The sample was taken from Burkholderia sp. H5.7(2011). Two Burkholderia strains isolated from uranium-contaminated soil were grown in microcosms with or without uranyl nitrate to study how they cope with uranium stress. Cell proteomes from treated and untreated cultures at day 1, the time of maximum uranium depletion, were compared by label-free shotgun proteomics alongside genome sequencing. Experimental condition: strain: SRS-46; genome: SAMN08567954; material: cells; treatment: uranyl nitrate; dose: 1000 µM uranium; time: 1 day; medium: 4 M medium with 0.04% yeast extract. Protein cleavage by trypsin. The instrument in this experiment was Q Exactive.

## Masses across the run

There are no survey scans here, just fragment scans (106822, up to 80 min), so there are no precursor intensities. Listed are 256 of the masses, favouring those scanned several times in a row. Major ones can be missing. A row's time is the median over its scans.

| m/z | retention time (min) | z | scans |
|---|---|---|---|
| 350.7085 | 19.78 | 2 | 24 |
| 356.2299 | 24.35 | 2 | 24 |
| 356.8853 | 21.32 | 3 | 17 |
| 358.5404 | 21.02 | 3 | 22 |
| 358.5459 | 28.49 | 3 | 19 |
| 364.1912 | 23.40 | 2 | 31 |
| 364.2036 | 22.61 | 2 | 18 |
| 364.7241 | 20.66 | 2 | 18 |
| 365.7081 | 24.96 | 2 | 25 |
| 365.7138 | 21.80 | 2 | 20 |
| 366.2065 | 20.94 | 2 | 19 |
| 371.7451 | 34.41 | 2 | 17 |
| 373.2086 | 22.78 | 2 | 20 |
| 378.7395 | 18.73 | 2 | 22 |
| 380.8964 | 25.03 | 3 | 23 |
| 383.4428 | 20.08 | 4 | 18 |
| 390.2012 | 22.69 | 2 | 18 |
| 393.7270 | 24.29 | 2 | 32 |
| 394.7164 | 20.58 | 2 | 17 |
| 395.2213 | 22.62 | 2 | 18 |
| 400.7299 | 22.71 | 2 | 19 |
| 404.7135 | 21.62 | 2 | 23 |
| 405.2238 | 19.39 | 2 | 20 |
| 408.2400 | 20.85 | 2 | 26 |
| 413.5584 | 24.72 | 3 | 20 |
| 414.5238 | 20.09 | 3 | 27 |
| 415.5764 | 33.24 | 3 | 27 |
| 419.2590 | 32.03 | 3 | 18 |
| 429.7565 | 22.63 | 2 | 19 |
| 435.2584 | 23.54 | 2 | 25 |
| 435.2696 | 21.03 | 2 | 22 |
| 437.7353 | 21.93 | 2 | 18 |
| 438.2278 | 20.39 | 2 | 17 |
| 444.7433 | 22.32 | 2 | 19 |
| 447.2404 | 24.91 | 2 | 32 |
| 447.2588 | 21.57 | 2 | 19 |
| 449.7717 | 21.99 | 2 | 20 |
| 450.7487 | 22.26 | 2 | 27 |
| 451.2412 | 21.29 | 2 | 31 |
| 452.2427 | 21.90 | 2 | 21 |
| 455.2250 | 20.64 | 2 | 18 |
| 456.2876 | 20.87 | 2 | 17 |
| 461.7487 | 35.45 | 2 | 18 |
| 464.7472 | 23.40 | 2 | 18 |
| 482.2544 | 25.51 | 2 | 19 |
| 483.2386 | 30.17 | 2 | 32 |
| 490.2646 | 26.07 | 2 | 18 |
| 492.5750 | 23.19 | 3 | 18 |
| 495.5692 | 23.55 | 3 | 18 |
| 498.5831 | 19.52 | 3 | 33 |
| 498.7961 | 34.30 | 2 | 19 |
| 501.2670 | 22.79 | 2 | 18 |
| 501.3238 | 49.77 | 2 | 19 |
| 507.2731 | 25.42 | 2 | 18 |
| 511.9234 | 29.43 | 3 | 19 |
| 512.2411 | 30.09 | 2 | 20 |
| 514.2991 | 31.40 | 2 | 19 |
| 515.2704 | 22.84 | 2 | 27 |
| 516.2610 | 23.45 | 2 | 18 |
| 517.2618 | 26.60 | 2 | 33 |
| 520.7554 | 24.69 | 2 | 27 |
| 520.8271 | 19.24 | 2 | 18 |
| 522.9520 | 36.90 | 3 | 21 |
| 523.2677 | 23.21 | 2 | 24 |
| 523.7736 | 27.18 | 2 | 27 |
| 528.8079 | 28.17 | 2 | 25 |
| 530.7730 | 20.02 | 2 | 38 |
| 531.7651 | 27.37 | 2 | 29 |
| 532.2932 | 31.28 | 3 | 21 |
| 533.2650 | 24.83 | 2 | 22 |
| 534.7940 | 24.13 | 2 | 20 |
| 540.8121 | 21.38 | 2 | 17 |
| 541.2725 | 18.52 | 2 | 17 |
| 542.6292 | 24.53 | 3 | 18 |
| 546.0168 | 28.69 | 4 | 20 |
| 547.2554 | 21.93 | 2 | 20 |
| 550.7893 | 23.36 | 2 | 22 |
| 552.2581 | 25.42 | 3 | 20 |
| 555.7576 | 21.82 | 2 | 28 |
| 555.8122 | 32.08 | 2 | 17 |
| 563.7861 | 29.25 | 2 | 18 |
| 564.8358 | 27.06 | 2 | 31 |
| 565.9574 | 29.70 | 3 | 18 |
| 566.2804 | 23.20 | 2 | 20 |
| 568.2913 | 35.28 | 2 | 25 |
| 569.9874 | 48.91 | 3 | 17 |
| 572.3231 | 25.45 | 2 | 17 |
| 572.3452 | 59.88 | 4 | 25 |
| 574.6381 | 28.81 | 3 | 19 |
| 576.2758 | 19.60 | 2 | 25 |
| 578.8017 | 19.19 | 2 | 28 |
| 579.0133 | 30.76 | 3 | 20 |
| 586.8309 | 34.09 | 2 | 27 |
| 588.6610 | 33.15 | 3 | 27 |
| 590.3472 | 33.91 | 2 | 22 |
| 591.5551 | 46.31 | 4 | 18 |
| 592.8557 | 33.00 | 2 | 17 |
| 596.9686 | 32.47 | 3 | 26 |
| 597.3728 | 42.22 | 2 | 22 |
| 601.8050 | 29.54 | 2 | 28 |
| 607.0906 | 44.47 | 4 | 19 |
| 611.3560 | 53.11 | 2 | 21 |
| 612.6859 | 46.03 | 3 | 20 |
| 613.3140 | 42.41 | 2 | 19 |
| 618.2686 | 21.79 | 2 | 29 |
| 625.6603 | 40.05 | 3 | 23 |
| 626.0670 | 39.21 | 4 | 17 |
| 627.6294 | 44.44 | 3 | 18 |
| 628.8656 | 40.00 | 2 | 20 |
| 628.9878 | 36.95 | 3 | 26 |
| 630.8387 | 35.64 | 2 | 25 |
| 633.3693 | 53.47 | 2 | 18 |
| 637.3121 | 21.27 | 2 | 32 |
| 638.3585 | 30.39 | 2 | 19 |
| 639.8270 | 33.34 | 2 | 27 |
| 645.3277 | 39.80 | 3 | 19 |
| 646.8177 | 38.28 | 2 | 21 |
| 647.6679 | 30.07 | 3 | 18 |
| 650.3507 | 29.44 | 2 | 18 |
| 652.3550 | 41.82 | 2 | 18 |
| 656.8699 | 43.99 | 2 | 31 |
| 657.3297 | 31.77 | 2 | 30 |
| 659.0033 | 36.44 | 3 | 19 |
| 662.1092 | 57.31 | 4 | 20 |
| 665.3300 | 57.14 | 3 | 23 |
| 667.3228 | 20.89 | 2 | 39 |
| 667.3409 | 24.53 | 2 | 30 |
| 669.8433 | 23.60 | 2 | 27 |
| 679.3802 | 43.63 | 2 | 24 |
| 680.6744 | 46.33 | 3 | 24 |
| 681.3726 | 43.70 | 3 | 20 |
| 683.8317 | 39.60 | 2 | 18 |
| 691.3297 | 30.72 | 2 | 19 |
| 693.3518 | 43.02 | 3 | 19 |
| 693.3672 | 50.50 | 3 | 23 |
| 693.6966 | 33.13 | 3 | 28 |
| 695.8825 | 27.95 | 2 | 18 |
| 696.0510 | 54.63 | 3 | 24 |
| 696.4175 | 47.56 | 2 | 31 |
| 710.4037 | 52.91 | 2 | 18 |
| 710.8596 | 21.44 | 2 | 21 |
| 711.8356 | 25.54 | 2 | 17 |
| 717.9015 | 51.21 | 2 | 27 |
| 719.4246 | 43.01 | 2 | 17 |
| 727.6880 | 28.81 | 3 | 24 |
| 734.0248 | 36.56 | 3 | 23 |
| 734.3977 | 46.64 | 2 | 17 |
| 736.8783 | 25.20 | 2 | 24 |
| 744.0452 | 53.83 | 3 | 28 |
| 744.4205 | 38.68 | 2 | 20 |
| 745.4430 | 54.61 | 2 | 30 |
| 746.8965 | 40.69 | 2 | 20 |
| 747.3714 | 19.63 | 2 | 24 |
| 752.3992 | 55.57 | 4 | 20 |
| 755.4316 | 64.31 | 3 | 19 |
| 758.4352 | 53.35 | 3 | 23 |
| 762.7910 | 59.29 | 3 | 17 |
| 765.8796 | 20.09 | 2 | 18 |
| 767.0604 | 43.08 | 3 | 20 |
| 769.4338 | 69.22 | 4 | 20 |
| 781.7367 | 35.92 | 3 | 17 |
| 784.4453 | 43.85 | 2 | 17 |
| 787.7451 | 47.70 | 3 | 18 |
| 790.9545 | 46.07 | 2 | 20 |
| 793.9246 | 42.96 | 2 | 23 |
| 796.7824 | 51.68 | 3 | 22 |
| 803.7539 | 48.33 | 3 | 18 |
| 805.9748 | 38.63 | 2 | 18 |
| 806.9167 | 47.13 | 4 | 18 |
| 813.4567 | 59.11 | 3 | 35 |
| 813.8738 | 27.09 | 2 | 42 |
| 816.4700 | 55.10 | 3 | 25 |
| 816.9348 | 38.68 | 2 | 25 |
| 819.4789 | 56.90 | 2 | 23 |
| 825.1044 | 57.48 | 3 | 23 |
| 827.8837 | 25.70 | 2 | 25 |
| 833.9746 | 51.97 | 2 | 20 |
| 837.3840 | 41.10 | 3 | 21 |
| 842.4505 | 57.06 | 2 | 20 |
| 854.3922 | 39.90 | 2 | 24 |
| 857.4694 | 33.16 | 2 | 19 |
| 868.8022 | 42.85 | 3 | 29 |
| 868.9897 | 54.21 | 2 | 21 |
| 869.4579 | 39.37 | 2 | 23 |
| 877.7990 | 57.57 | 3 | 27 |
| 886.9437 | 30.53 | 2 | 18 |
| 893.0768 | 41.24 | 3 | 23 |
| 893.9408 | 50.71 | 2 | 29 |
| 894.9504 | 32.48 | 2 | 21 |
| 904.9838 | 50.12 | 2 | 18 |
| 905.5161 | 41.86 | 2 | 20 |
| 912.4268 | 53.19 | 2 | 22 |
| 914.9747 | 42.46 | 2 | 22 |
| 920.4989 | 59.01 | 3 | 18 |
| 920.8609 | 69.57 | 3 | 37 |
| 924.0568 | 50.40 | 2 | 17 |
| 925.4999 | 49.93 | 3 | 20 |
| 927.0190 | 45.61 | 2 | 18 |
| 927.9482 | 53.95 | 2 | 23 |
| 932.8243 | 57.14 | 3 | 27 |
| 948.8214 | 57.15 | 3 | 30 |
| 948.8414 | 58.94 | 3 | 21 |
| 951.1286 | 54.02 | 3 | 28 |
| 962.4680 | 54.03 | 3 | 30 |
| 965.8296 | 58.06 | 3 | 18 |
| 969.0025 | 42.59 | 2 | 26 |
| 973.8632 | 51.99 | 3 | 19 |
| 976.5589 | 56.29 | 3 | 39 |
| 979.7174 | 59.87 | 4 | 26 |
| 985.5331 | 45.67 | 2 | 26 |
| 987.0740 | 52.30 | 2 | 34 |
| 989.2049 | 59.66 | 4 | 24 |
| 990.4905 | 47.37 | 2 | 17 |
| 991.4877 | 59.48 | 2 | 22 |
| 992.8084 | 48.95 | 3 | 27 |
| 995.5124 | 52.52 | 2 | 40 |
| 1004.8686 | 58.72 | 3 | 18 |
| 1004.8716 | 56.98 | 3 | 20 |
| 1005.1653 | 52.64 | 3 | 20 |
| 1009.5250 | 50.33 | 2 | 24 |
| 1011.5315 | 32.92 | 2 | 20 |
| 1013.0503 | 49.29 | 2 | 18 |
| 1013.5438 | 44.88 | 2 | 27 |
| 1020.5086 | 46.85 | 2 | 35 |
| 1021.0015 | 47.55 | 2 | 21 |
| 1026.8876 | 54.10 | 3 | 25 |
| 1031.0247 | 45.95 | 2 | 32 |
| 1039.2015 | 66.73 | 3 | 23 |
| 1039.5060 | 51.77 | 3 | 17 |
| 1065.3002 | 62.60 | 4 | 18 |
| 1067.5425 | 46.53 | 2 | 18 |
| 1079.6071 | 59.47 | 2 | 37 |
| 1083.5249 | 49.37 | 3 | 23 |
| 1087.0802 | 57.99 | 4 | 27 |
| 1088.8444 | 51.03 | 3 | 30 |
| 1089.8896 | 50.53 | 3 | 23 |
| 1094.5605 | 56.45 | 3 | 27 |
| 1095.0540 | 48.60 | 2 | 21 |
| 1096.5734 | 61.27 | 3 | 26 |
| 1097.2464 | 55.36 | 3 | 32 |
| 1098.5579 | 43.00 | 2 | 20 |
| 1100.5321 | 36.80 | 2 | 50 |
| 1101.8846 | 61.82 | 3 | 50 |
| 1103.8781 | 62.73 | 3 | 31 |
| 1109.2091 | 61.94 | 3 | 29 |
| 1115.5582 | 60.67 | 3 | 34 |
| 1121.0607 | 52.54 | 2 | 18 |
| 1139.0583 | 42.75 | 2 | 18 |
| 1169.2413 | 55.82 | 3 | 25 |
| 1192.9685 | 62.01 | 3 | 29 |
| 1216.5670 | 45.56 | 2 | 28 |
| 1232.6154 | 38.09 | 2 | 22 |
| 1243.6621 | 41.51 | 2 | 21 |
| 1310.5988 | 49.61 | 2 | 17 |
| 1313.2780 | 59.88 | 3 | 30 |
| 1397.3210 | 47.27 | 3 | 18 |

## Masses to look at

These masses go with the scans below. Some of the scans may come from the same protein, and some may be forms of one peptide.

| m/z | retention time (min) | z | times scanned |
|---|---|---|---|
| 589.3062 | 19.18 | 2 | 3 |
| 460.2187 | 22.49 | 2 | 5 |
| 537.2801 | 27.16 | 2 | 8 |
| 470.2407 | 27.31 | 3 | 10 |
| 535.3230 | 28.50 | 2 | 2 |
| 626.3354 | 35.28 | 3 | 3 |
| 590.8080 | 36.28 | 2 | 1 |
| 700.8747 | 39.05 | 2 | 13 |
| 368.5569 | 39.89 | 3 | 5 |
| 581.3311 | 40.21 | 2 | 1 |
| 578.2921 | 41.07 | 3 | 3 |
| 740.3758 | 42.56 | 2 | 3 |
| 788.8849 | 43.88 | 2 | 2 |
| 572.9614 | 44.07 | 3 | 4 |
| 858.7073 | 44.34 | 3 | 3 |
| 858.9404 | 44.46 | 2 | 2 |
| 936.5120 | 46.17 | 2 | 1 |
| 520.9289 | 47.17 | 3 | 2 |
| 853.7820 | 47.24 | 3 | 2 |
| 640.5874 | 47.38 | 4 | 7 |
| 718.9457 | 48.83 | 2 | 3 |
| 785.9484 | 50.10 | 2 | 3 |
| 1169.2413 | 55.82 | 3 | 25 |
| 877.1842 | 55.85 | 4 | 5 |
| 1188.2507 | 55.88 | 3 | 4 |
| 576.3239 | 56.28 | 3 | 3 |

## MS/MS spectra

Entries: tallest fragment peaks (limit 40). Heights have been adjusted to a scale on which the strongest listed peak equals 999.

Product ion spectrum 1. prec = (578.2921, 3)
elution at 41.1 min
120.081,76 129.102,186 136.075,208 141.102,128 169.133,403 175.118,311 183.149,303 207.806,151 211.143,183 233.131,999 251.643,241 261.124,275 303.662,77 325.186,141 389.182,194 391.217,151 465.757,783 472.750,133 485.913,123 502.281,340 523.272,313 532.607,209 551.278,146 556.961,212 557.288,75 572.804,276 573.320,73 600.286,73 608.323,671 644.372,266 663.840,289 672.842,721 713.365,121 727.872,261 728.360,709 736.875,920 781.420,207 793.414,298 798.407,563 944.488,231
What each peak is:
ion	m/z
y1	175.118
a2	233.131
y4++	251.643
b2	261.124
b3-CH4SO	325.186
b3	389.182
y8++	465.757
y4	502.281
y9++	523.272
parent-CH4SO+++	556.961
y10++	572.804
y5-NH3	600.286
y11++	608.323
y12-H2O++	663.840
y12++	672.842
y6-NH3	713.365
y13-H2O++	727.872
y13-NH3++	728.360
y13++	736.875
y14++	793.414
Shortlist:
1. M[Oxidation]LQEAVDSLLDNGRR 0.99
Protein: DNA-directed RNA polymerase subunit beta' (rpoC, A0A2S8I1R0, Burkholderia cepacia)

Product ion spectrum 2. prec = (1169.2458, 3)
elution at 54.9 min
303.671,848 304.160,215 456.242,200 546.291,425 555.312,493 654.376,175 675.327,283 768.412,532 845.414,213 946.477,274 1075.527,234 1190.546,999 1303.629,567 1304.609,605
What each peak is:
ion	m/z
y2	304.160
b5	456.242
y4	546.291
b6	555.312
b7	654.376
y5	675.327
b8	768.412
y8	946.477
y9	1075.527
y10	1190.546
y11	1303.629
Shortlist:
1. VAVADVVNPETQETVYESGTLLDETAVEEIER 0.90
Protein: a variant or close relative of DNA-directed RNA polymerase subunit beta' (rpoC, A0A2S8I1R0, Burkholderia cepacia)

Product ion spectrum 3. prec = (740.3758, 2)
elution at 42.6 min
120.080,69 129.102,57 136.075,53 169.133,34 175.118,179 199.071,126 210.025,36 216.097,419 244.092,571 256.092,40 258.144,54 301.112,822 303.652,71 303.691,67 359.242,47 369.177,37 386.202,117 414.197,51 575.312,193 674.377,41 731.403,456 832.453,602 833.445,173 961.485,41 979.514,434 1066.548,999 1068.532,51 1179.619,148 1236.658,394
What each peak is:
ion	m/z
imm F	120.080
y1	175.118
a2	216.097
b2	244.092
int. GLS	258.144
b3	301.112
y3	359.242
a4	386.202
b4	414.197
y5	575.312
y6	674.377
y7	731.403
y8	832.453
y9	979.514
y10	1066.548
y11	1179.619
y12	1236.658
Shortlist:
1. GE[Carbamidomethyl]GLSFTGVSEAIR 0.40
2. [Carbamidomethyl]-GEGLSFTGVSEAIR 0.30
Same sequence; the site is what is uncertain.
Protein: a variant or close relative of DNA-directed RNA polymerase subunit beta' (rpoC, A0A2S8I1R0, Burkholderia cepacia), if the peptide is right

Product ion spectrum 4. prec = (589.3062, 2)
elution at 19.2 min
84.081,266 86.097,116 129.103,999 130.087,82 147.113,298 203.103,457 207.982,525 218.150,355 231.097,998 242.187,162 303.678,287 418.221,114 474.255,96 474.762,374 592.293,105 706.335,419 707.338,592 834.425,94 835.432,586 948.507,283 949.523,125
What each peak is:
ion	m/z
imm K-NH3	84.081
imm L/I	86.097
y1-H2O	129.103
y1-NH3	130.087
y1	147.113
a2	203.103
y2	218.150
b2	231.097
int. LK	242.187
y9++	474.255
y6	592.293
y7	706.335
y8	834.425
Shortlist:
1. TELKNTGSEAK 0.99
Protein: DNA-directed RNA polymerase subunit beta' (rpoC, A0A2S8I1R0, Burkholderia cepacia)

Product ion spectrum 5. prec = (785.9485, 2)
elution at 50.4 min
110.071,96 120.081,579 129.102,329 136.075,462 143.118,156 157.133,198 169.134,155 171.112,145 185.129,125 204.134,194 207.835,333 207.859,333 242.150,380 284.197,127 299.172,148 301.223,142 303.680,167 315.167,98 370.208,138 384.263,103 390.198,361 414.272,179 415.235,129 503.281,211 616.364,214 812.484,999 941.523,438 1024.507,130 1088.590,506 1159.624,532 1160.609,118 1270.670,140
What each peak is:
ion	m/z
imm F	120.081
y1-H2O	129.102
a2	143.118
b2	171.112
y2	204.134
int. IQ	242.150
b3	284.197
int. GIQ	299.172
int. GIQA	370.208
y3	390.198
y4	503.281
y5	616.364
y7	812.484
y8	941.523
y9	1088.590
y10	1159.624
y11-NH3	1270.670
Shortlist:
1. LGIQAFEPVLIE[Carbamidomethyl]GK 0.75
Protein: DNA-directed RNA polymerase subunit beta' (rpoC, A0A2S8I1R0, Burkholderia cepacia), if the peptide is right

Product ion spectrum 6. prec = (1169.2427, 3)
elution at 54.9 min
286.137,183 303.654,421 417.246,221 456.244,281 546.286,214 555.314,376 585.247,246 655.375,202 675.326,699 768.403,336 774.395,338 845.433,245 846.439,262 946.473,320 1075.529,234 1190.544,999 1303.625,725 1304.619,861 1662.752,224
Same precursor as scan 2 and at about the same time. Recurring here: that scan's b5, b6, y4, y5, y8, y9, y10 and y11.
What each peak is:
ion	m/z
int. VAD	286.137
y3	417.246
b5	456.244
y4	546.286
b6	555.314
int. PETQE	585.247
y5	675.326
y6	774.395
y7	845.433
y7 M+1	846.439
y8	946.473
y9	1075.529
y10	1190.544
y11	1303.625
y11 M+1	1304.619
Shortlist:
1. VAVADVVNPETQETVYESGTLLDETAVEEIER 0.90
Protein: a variant or close relative of DNA-directed RNA polymerase subunit beta' (rpoC, A0A2S8I1R0, Burkholderia cepacia)

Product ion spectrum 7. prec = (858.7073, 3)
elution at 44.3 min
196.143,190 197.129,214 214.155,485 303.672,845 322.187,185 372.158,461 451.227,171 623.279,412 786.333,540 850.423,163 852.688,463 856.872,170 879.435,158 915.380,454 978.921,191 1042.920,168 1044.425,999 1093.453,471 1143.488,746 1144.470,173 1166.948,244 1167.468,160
What each peak is:
ion	m/z
a2	214.155
y2	322.187
b3-NH3	372.158
y3	451.227
y5	623.279
y6	786.333
parent-H2O+++	852.688
y7	915.380
y16++	1042.920
y8	1044.425
y17++	1093.453
y9	1143.488
Shortlist:
1. QIM[Oxidation]TEEDYYNKVEEYGDEFR 0.90
Protein: DNA-directed RNA polymerase subunit beta' (rpoC, A0A2S8I1R0, Burkholderia cepacia)

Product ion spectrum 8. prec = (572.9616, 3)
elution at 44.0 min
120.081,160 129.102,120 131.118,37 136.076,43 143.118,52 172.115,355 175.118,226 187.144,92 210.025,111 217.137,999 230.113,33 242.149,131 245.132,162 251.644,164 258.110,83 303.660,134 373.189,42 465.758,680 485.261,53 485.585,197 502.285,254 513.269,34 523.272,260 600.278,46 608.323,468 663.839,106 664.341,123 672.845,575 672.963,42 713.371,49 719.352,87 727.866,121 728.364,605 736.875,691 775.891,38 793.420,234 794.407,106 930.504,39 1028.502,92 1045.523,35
Compared with scan 1, the neutral mass is about 15.99 Da lighter. The peaks in common include scan 1's y4, y4++, y8++, y9++, y11++, y12++, y13++ and y14++. Shifted by that mass: scan 1's b2 to 245.132, b3 to 373.189.
What each peak is:
ion	m/z
y1	175.118
a2	217.137
int. QE-CO	230.113
int. LQ	242.149
b2	245.132
y4++	251.644
int. QE	258.110
b3	373.189
y8++	465.758
y4-NH3	485.261
y4	502.285
y9++	523.272
y5-NH3	600.278
y11++	608.323
y12-H2O++	663.839
y12-H2O++ M+1	664.341
y12++	672.845
y6-NH3	713.371
y13-H2O++	727.866
y13-NH3++	728.364
y13++	736.875
y14++	793.420
y8	930.504
y9-NH3	1028.502
y9	1045.523
Shortlist:
1. MLQEAVDSLLDNGRR 0.99
Protein: DNA-directed RNA polymerase subunit beta' (rpoC, A0A2S8I1R0, Burkholderia cepacia)

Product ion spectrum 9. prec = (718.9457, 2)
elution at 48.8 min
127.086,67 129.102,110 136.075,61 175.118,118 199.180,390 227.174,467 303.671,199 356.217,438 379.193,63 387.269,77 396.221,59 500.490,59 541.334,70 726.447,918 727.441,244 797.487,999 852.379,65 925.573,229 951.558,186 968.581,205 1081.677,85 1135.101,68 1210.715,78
What each peak is:
ion	m/z
y1	175.118
a2	199.180
b2	227.174
b3	356.217
y3	387.269
y9++	541.334
y6	726.447
y7	797.487
y8-NH3	951.558
y8	968.581
y9	1081.677
y10	1210.715
Shortlist:
1. LLELK[Carbamyl]APEIIVR 0.90
Protein: DNA-directed RNA polymerase subunit beta' (rpoC, A0A2S8I1R0, Burkholderia cepacia)

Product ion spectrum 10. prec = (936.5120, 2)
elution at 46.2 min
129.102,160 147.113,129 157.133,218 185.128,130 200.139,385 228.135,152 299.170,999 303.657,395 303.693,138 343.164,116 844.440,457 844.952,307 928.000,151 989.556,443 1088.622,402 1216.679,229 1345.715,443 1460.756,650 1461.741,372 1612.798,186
What each peak is:
ion	m/z
y1-H2O	129.102
y1	147.113
a2	157.133
b2	185.128
int. IN-CO	200.139
int. IN	228.135
b3	299.170
y14++	844.440
parent-NH3++	928.000
y8	989.556
y9	1088.622
y10	1216.679
y11	1345.715
y12	1460.756
b14	1612.798
Shortlist:
1. AINIDEQVETLRTELK 0.99
Protein: DNA-directed RNA polymerase subunit beta' (rpoC, A0A2S8I1R0, Burkholderia cepacia)

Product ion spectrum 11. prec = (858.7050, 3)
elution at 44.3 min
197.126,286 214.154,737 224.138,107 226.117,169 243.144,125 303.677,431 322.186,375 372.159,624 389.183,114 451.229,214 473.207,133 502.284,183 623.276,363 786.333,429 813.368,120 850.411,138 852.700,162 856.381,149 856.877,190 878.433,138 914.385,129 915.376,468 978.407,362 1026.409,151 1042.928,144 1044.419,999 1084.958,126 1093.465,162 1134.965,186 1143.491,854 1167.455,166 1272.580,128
The same precursor as scan 7 and at about the same time. Shared peaks include scan 7's y3, y5, y6, y7, y8, y9, y16++ and y17++.
What each peak is:
ion	m/z
a2	214.154
b2-H2O	224.138
y3++	226.117
int. NK	243.144
y2	322.186
b3-NH3	372.159
b3	389.183
y3	451.229
b4-NH3	473.207
y5	623.276
y6	786.333
parent-H2O+++	852.700
y13++	856.381
y13++ M+1	856.877
y7	915.376
y15++	978.407
b8	1026.409
y16++	1042.928
y8	1044.419
y17-NH3++	1084.958
y17++	1093.465
y9	1143.491
Shortlist:
1. QIM[Oxidation]TEEDYYNKVEEYGDEFR 0.99
Protein: DNA-directed RNA polymerase subunit beta' (rpoC, A0A2S8I1R0, Burkholderia cepacia)

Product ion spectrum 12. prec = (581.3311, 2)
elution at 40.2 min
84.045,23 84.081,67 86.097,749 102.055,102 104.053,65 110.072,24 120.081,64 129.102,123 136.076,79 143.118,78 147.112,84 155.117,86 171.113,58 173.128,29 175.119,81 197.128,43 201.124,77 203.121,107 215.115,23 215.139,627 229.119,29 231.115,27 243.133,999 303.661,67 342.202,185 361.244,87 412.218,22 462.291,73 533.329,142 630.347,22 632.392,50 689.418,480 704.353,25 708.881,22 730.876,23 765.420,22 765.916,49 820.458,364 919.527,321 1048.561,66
What each peak is:
ion	m/z
imm E-H2O	84.045
imm K-NH3	84.081
imm L/I	86.097
imm E	102.055
imm M	104.053
y1-H2O	129.102
int. VA-CO	143.118
y1	147.112
int. VA	171.113
int. EV-CO	201.124
int. VM-CO	203.121
a2	215.139
int. EV	229.119
int. VM	231.115
b2	243.133
b3	342.202
y3	361.244
y4	462.291
y5	533.329
y6	632.392
y7	689.418
y8	820.458
y9	919.527
y10	1048.561
Shortlist:
1. LEVMGVATTIK 0.99
Protein: DNA-directed RNA polymerase subunit beta' (rpoC, A0A2S8I1R0, Burkholderia cepacia)

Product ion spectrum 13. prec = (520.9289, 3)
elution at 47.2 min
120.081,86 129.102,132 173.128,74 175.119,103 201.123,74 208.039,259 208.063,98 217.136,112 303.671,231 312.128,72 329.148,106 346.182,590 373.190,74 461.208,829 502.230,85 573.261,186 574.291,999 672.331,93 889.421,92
Compared with scan 8, this peptide measures about 156.10 Da lighter. The peaks in common include scan 8's b3 and y1. Shifted by that mass: that scan's y4 to 346.182 (y3 here), y9 to 889.421 (y8 here).
What each peak is:
ion	m/z
int. SL-CO	173.128
y1	175.119
int. SL	201.123
a2	217.136
y3	346.182
b3	373.190
y4	461.208
b4	502.230
b5	573.261
y5	574.291
b6	672.331
y8	889.421
Shortlist:
1. MLQEAVDSLLDNGR 0.99
Protein: DNA-directed RNA polymerase subunit beta' (rpoC, A0A2S8I1R0, Burkholderia cepacia)

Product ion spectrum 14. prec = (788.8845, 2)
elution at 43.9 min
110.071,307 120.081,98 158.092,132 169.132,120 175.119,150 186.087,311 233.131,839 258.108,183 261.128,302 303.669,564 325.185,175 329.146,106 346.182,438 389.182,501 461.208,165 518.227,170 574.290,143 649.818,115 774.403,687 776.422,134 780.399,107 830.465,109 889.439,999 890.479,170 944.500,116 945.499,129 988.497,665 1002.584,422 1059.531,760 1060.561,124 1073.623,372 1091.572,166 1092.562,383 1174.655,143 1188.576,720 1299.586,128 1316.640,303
Compared with scan 13, this peptide measures about 15.99 Da heavier. Shared peaks include scan 13's y1, y3, y4, y5 and y8. Moved by the same mass: that scan's b3 to 389.182, b4 to 518.227.
What each peak is:
ion	m/z
y1-NH3	158.092
y1	175.119
a2	233.131
int. QE	258.108
b2	261.128
b3-CH4SO	325.185
int. QEA	329.146
y3	346.182
b3	389.182
y4	461.208
b4	518.227
y5	574.290
y12-H2O++	649.818
y7	774.403
y8	889.439
y9	988.497
y10	1059.531
y11	1188.576
y12	1316.640
Shortlist:
1. M[Oxidation]LQEAVDSLLDNGR 0.99
Protein: DNA-directed RNA polymerase subunit beta' (rpoC, A0A2S8I1R0, Burkholderia cepacia)

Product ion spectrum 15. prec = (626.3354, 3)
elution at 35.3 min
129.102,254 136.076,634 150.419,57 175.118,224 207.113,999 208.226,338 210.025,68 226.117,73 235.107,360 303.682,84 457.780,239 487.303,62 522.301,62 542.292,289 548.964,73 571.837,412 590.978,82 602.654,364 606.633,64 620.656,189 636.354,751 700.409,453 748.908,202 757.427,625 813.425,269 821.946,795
What each peak is:
ion	m/z
imm Y	136.076
y1	175.118
a2	207.113
b2	235.107
y8++	457.780
y4	487.303
y9++	522.301
y10++	571.837
y15+++	602.654
parent-NH3+++	620.656
y11++	636.354
y12++	700.409
y13-NH3++	748.908
y13++	757.427
y14-NH3++	813.425
y14++	821.946
Shortlist:
1. AYENKEVELASRVNVR 0.99
Protein: DNA-directed RNA polymerase subunit beta' (rpoC, A0A2S8I1R0, Burkholderia cepacia)

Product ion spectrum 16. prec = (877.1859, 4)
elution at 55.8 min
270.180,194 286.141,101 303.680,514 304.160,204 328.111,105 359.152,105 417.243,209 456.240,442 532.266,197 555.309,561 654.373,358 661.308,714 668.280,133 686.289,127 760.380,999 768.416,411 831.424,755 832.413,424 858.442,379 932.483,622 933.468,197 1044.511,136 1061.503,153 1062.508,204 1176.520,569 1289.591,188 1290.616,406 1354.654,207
What each peak is:
ion	m/z
b3	270.180
y2	304.160
int. ETQ	359.152
y3	417.243
b5	456.240
y4	532.266
b6	555.309
b7	654.373
y5	661.308
int. PETQET	686.289
y6	760.380
b8	768.416
y7	831.424
y9	1061.503
y10	1176.520
y11	1289.591
Shortlist:
1. VAVADVVNPETQETLYESGTLLDETAVEDIER 0.90
Protein: a variant or close relative of DNA-directed RNA polymerase subunit beta' (rpoC, A0A2S8I1R0, Burkholderia cepacia)

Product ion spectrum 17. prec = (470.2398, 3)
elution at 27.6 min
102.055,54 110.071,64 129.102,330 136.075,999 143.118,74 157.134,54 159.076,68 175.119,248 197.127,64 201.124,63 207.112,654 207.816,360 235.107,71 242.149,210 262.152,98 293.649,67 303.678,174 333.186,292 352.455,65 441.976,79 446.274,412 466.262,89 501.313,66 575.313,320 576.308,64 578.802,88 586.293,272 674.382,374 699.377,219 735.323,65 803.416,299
Against scan 15, the neutral mass is about 468.29 Da lighter. Recurring here: that scan's b2 and y1. Moved by the same mass, divided by the ion's charge: that scan's y12++ to 466.262 (y8++ here).
What each peak is:
ion	m/z
imm E	102.055
imm Y	136.075
int. AS	159.076
y1	175.119
a2	207.112
b2	235.107
y2	262.152
y3	333.186
y4	446.274
y8++	466.262
y5	575.313
y10-H2O++	578.802
y6	674.382
b6	735.323
y7	803.416
Shortlist:
1. AYENKEVELASR 0.99
Protein: DNA-directed RNA polymerase subunit beta' (rpoC, A0A2S8I1R0, Burkholderia cepacia)

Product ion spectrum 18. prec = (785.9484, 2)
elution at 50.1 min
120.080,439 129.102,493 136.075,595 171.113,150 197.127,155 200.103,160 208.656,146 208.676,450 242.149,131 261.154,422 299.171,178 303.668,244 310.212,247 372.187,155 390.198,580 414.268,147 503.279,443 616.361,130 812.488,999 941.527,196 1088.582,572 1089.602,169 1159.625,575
What each peak is:
ion	m/z
imm F	120.080
y1-H2O	129.102
b2	171.113
int. PV	197.127
int. QA	200.103
int. IQ	242.149
int. GIQ	299.171
int. PVL	310.212
y3-H2O	372.187
y3	390.198
y4	503.279
y5	616.361
y7	812.488
y8	941.527
y9	1088.582
y10	1159.625
Shortlist:
1. LGIQAFEPVLIE[Carbamidomethyl]GK 0.30
2. LGIQAFEPVLIEGK[Carbamidomethyl] 0.05
Same sequence; the site is what is uncertain.
Protein: DNA-directed RNA polymerase subunit beta' (rpoC, A0A2S8I1R0, Burkholderia cepacia), if the peptide is right

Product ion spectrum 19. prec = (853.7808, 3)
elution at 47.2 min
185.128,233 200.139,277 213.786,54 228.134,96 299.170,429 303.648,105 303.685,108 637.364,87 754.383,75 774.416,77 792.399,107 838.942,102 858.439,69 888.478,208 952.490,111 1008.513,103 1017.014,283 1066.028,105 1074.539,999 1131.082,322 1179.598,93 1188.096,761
Against scan 10, the neutral mass is about 687.31 Da heavier. Shared peaks include that scan's b2 and b3. Moved by the same mass, divided by the ion's charge: that scan's y14++ to 1188.096 (y21++ here).
What each peak is:
ion	m/z
b2	185.128
y2-H2O	200.139
int. IN	228.134
b3	299.170
y14++	774.416
y21+++	792.399
y15++	838.942
y16++	888.478
y17++	952.490
y18-NH3++	1008.513
y18++	1017.014
y19-NH3++	1066.028
y19++	1074.539
y20++	1131.082
y21-NH3++	1179.598
y21++	1188.096
Shortlist:
1. AINIDEQVETLRTELKNTGSEAK 0.90
Protein: DNA-directed RNA polymerase subunit beta' (rpoC, A0A2S8I1R0, Burkholderia cepacia)

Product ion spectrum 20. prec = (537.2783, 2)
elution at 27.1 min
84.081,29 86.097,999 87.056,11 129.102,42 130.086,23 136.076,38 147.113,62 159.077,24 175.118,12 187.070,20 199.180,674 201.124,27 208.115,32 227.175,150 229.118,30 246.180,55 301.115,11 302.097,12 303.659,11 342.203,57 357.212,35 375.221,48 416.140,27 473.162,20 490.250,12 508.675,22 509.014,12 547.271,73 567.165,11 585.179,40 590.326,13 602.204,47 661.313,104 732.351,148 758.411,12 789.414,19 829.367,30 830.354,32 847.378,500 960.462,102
What each peak is:
ion	m/z
imm K-NH3	84.081
imm L/I	86.097
imm N	87.056
y1-H2O	129.102
y1-NH3	130.086
y1	147.113
int. DA-CO	159.077
int. DA	187.070
a2	199.180
int. LD-CO	201.124
b2	227.175
int. LD	229.118
y2	246.180
int. DAN	301.115
int. GDE	302.097
b3	342.203
y3-H2O	357.212
y3	375.221
int. NGDE	416.140
y4	490.250
y5	547.271
y6	661.313
y7	732.351
y8-H2O	829.367
y8-NH3	830.354
y8	847.378
y9	960.462
Shortlist:
1. LLDANGDEVK 0.99
Protein: a variant or close relative of DNA-directed RNA polymerase subunit beta' (rpoC, A0A2S8I1R0, Burkholderia cepacia)

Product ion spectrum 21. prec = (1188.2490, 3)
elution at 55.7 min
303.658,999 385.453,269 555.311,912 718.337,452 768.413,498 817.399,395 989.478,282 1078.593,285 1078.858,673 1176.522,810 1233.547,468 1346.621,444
What each peak is:
ion	m/z
b6	555.311
y5	718.337
b8	768.413
y6	817.399
y8	989.478
y10	1233.547
y11	1346.621
Shortlist:
1. VAVADVVNPETQETLYESGTLLDETAVEDIE[Carbamidomethyl]R 0.15
2. VAVADVVNPETQETLYESGTLLDETAVED[Carbamidomethyl]IER 0.15
3. VAVADVVNPETQETLYESGTLLDETAVE[Carbamidomethyl]DIER 0.10
Same sequence; the site is what is uncertain.
Protein: a variant or close relative of DNA-directed RNA polymerase subunit beta' (rpoC, A0A2S8I1R0, Burkholderia cepacia), if the peptide is right

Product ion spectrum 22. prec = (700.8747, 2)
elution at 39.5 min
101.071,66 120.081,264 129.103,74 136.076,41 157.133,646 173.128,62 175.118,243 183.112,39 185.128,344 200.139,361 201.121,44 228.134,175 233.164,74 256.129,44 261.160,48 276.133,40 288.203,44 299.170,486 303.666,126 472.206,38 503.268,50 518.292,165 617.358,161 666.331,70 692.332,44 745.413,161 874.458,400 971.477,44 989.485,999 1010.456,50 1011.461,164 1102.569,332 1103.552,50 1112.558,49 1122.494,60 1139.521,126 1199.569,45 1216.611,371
Against scan 10, the neutral mass is about 471.27 Da lighter. The peaks in common include that scan's b2 and b3. Shifted by that mass: that scan's y8 to 518.292 (y4 here), y9 to 617.358 (y5 here), y10 to 745.413 (y6 here), y11 to 874.458 (y7 here), y12 to 989.485 (y8 here).
What each peak is:
ion	m/z
imm Q	101.071
a2	157.133
y1	175.118
b2	185.128
int. IN-CO	200.139
int. IN	228.134
y2	288.203
b3	299.170
int. NIDE	472.206
y4	518.292
y5	617.358
y6	745.413
y7	874.458
y8-H2O	971.477
y8	989.485
y9	1102.569
y10	1216.611
Shortlist:
1. AINIDEQVETLR 0.99
Protein: DNA-directed RNA polymerase subunit beta' (rpoC, A0A2S8I1R0, Burkholderia cepacia)

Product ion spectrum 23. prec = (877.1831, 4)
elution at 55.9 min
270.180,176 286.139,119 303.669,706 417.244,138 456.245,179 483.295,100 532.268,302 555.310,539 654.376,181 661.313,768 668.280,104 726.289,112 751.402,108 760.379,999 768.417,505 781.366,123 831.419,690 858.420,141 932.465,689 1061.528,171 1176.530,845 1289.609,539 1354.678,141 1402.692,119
Same precursor as scan 16 and at about the same time. Recurring here: scan 16's b8, y3, y4, y5, y6, y7, y10 and y11.
What each peak is:
ion	m/z
b3	270.180
int. VAD	286.139
y3	417.244
b5	456.245
y4	532.268
b6	555.310
b7	654.376
y5	661.313
b8-NH3	751.402
y6	760.379
b8	768.417
y7	831.419
y8	932.465
y10	1176.530
y11	1289.609
y12	1402.692
Shortlist:
1. VAVADVVNPETQETLYESGTLLDETAVEDIER 0.90
Protein: a variant or close relative of DNA-directed RNA polymerase subunit beta' (rpoC, A0A2S8I1R0, Burkholderia cepacia)

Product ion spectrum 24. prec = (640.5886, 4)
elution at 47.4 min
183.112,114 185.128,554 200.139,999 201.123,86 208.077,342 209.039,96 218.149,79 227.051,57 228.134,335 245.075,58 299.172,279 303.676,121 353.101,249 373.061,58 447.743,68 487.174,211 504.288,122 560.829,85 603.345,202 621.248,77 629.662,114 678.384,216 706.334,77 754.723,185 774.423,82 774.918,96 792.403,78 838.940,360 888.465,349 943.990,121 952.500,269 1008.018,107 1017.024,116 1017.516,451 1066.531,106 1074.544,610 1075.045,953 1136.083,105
The same neutral mass as scan 19, at another charge and at about the same time. Shared peaks include that scan's b2, b3, y14++, y15++, y17++, y18++, y19++ and y21+++.
What each peak is:
ion	m/z
b2	185.128
y2-H2O	200.139
y2-NH3	201.123
y2	218.149
b3	299.172
y7	706.334
y14++	774.423
y14++ M+1	774.918
y21+++	792.403
y15++	838.940
y17-NH3++	943.990
y17++	952.500
y18-H2O++	1008.018
y18++	1017.024
y19++	1074.544
y19++ M+1	1075.045
Shortlist:
1. AINIDEQVETLRTELKNTGSEAK 0.90
Protein: DNA-directed RNA polymerase subunit beta' (rpoC, A0A2S8I1R0, Burkholderia cepacia)

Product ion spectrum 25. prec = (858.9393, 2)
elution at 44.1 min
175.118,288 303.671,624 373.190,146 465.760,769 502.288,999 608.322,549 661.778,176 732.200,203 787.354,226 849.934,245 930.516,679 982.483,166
The same neutral mass as scan 8, in a different charge state and at about the same time. The peaks in common include that scan's b3, y1, y4, y8, y8++ and y11++.
What each peak is:
ion	m/z
y1	175.118
b3	373.190
y8++	465.760
y4	502.288
y11++	608.322
b7	787.354
parent-H2O++	849.934
y8	930.516
Shortlist:
1. MLQEAVDSLLDNGRR 0.90
Protein: DNA-directed RNA polymerase subunit beta' (rpoC, A0A2S8I1R0, Burkholderia cepacia)

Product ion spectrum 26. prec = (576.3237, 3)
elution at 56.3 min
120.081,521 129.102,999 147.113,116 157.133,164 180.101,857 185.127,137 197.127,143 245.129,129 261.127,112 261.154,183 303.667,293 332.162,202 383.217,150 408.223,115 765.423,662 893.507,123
What each peak is:
ion	m/z
imm F	120.081
y1-H2O	129.102
y1	147.113
int. AL-CO	157.133
int. AL	185.127
b2-CH4SO	197.127
int. PF	245.129
b2	261.127
y2	261.154
b3	332.162
y6++	383.217
y3	408.223
y6	765.423
y7	893.507
Shortlist:
1. LM[Oxidation]ALELFKPFIFNK 0.99
Protein: DNA-directed RNA polymerase subunit beta' (rpoC, A0A2S8I1R0, Burkholderia cepacia)

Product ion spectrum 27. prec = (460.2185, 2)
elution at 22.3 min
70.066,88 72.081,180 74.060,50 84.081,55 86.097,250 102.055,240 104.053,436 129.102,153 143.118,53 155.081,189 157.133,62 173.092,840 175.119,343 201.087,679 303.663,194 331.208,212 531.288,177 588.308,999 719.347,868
What each peak is:
ion	m/z
imm V	72.081
imm E	102.055
imm M	104.053
a2	173.092
y1	175.119
b2	201.087
y3	331.208
y5	531.288
y6	588.308
y7	719.347
Shortlist:
1. AEMGAEGVR 0.99
Protein: DNA-directed RNA polymerase subunit beta' (rpoC, A0A2S8I1R0, Burkholderia cepacia)

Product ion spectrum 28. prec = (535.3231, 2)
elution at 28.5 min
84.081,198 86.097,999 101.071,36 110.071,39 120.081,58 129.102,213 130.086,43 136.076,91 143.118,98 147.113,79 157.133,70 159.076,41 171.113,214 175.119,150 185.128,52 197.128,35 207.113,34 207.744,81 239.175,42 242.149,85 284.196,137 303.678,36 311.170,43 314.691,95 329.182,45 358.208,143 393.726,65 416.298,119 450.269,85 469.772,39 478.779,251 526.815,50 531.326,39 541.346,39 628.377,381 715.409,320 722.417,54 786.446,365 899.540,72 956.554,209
What each peak is:
ion	m/z
imm K-NH3	84.081
imm L/I	86.097
a2	143.118
int. LA-CO	157.133
int. AS	159.076
b2	171.113
y1	175.119
int. LA	185.128
int. GLA	242.149
b3	284.196
y5++	314.691
int. GLAS	329.182
y6++	358.208
y7++	393.726
y3	416.298
y8++	450.269
y9-H2O++	469.772
y9++	478.779
y4	531.326
y5	628.377
y6	715.409
y7	786.446
y9	956.554
Shortlist:
1. IGLASPDKIR 0.99
Protein: DNA-directed RNA polymerase subunit beta' (rpoC, A0A2S8I1R0, Burkholderia cepacia)

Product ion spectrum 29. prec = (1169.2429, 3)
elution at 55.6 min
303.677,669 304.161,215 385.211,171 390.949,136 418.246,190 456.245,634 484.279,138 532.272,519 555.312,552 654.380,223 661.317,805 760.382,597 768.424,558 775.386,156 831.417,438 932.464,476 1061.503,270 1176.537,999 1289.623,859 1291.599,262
Same neutral mass as scan 23, in a different charge state and at about the same time. Shared peaks include scan 23's b8, y4, y5, y6, y7, y8, y10 and y11.
What each peak is:
ion	m/z
y2	304.161
int. VADV	385.211
b5	456.245
y4	532.272
b6	555.312
b7	654.380
y5	661.317
y6	760.382
b8	768.424
y7	831.417
y8	932.464
y9	1061.503
y10	1176.537
y11	1289.623
Shortlist:
1. VAVADVVNPETQETLYESGTLLDETAVEDIER 0.90
Protein: a variant or close relative of DNA-directed RNA polymerase subunit beta' (rpoC, A0A2S8I1R0, Burkholderia cepacia)

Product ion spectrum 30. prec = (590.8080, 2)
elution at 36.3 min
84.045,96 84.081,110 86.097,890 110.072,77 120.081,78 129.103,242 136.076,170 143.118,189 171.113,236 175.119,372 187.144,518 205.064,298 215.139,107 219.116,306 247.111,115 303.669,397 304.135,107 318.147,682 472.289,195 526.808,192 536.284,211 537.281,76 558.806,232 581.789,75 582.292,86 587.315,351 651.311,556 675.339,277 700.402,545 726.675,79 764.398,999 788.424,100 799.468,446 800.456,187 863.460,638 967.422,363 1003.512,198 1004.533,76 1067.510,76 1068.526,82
What each peak is:
ion	m/z
imm L/I	86.097
a2	143.118
b2	171.113
y1	175.119
int. TL-CO	187.144
int. GM[Oxidation]	205.064
int. TL	215.139
int. M[Oxidation]V-CO	219.116
int. M[Oxidation]V	247.111
b3	318.147
y4-CH4SO	472.289
y4	536.284
parent-CH4SO++	558.806
parent-NH3++	582.292
y5-CH4SO	587.315
y5	651.311
y6	764.398
y7-CH4SO	799.468
y7	863.460
y9	1067.510
Shortlist:
1. LGM[Oxidation]VLDM[Oxidation]TLR 0.99
Protein: DNA-directed RNA polymerase subunit beta' (rpoC, A0A2S8I1R0, Burkholderia cepacia)

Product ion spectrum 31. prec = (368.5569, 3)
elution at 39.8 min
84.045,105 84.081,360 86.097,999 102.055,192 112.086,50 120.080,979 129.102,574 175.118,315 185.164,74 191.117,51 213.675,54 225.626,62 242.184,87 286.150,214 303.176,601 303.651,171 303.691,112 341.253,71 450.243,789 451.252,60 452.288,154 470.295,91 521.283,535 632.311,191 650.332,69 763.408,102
What each peak is:
ion	m/z
imm E-H2O	84.045
imm K-NH3	84.081
imm L/I	86.097
imm E	102.055
imm R-NH3	112.086
imm F	120.080
y1	175.118
y3++	225.626
b2	242.184
y2-NH3	286.150
y2	303.176
b3	341.253
y3	450.243
int. KVLE	470.295
y4	521.283
y5-H2O	632.311
y5	650.332
y6	763.408
Shortlist:
1. LKVLEAFQR 0.98
Protein: DNA-directed RNA polymerase subunit beta' (rpoC, A0A2S8I1R0, Burkholderia cepacia)

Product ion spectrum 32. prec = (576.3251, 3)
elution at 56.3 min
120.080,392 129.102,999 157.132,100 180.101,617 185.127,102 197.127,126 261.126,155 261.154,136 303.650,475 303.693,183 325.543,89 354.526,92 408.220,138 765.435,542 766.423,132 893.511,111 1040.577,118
The same precursor as scan 26 and at about the same time. Recurring here: that scan's b2, y2, y3, y6 and y7.
What each peak is:
ion	m/z
imm F	120.080
y1-H2O	129.102
b2-CH4SO	197.127
b2	261.126
y2	261.154
y3	408.220
y6	765.435
y7	893.511
y8	1040.577
Shortlist:
1. LM[Oxidation]ALELFKPFIFNK 0.90
Protein: DNA-directed RNA polymerase subunit beta' (rpoC, A0A2S8I1R0, Burkholderia cepacia)

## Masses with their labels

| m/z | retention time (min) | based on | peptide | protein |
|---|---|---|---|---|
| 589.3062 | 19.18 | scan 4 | TELKNTGSEAK | rpoC |
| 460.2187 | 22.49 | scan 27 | AEMGAEGVR | rpoC |
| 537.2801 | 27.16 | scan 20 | LLDANGDEVK | a variant or close relative of rpoC |
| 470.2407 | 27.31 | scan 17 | AYENKEVELASR | rpoC |
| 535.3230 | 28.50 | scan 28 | IGLASPDKIR | rpoC |
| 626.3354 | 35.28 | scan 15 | AYENKEVELASRVNVR | rpoC |
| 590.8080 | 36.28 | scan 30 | LGM[Oxidation]VLDM[Oxidation]TLR | rpoC |
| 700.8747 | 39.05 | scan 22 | AINIDEQVETLR | rpoC |
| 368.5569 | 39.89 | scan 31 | LKVLEAFQR | rpoC |
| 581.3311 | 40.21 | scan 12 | LEVMGVATTIK | rpoC |
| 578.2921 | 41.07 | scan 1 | M[Oxidation]LQEAVDSLLDNGRR | rpoC |
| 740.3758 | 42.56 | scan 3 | GE[Carbamidomethyl]GLSFTGVSEAIR (only a guess) | a variant or close relative of rpoC, if the peptide is right |
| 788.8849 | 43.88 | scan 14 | M[Oxidation]LQEAVDSLLDNGR | rpoC |
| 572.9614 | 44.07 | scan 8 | MLQEAVDSLLDNGRR | rpoC |
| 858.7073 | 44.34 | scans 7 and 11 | QIM[Oxidation]TEEDYYNKVEEYGDEFR | rpoC |
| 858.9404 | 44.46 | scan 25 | MLQEAVDSLLDNGRR | rpoC |
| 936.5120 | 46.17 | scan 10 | AINIDEQVETLRTELK | rpoC |
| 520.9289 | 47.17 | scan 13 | MLQEAVDSLLDNGR | rpoC |
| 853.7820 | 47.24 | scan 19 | AINIDEQVETLRTELKNTGSEAK | rpoC |
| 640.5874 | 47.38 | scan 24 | AINIDEQVETLRTELKNTGSEAK | rpoC |
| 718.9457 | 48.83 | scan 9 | LLELK[Carbamyl]APEIIVR | rpoC |
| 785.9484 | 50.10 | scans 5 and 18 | LGIQAFEPVLIE[Carbamidomethyl]GK (uncertain) | rpoC, if the peptide is right |
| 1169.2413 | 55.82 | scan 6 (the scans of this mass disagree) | VAVADVVNPETQETVYESGTLLDETAVEEIER | a variant or close relative of rpoC |
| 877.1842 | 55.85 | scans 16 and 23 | VAVADVVNPETQETLYESGTLLDETAVEDIER | a variant or close relative of rpoC |
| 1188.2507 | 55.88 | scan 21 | VAVADVVNPETQETLYESGTLLDETAVEDIE[Carbamidomethyl]R (only a guess) | a variant or close relative of rpoC, if the peptide is right |
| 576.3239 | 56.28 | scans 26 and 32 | LM[Oxidation]ALELFKPFIFNK | rpoC |

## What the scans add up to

- Scans 1, 2, 4, 6, 7, 8, 9, 10, 11, 12, 13, 14, 15, 16, 17, 19, 20, 22, 23, 24, 25, 26, 27, 28, 29, 30, 31 and 32: 19 peptides of DNA-directed RNA polymerase subunit beta' (rpoC, A0A2S8I1R0, Burkholderia cepacia) or of its close relatives. Scans 3, 5, 18 and 21 may belong here too.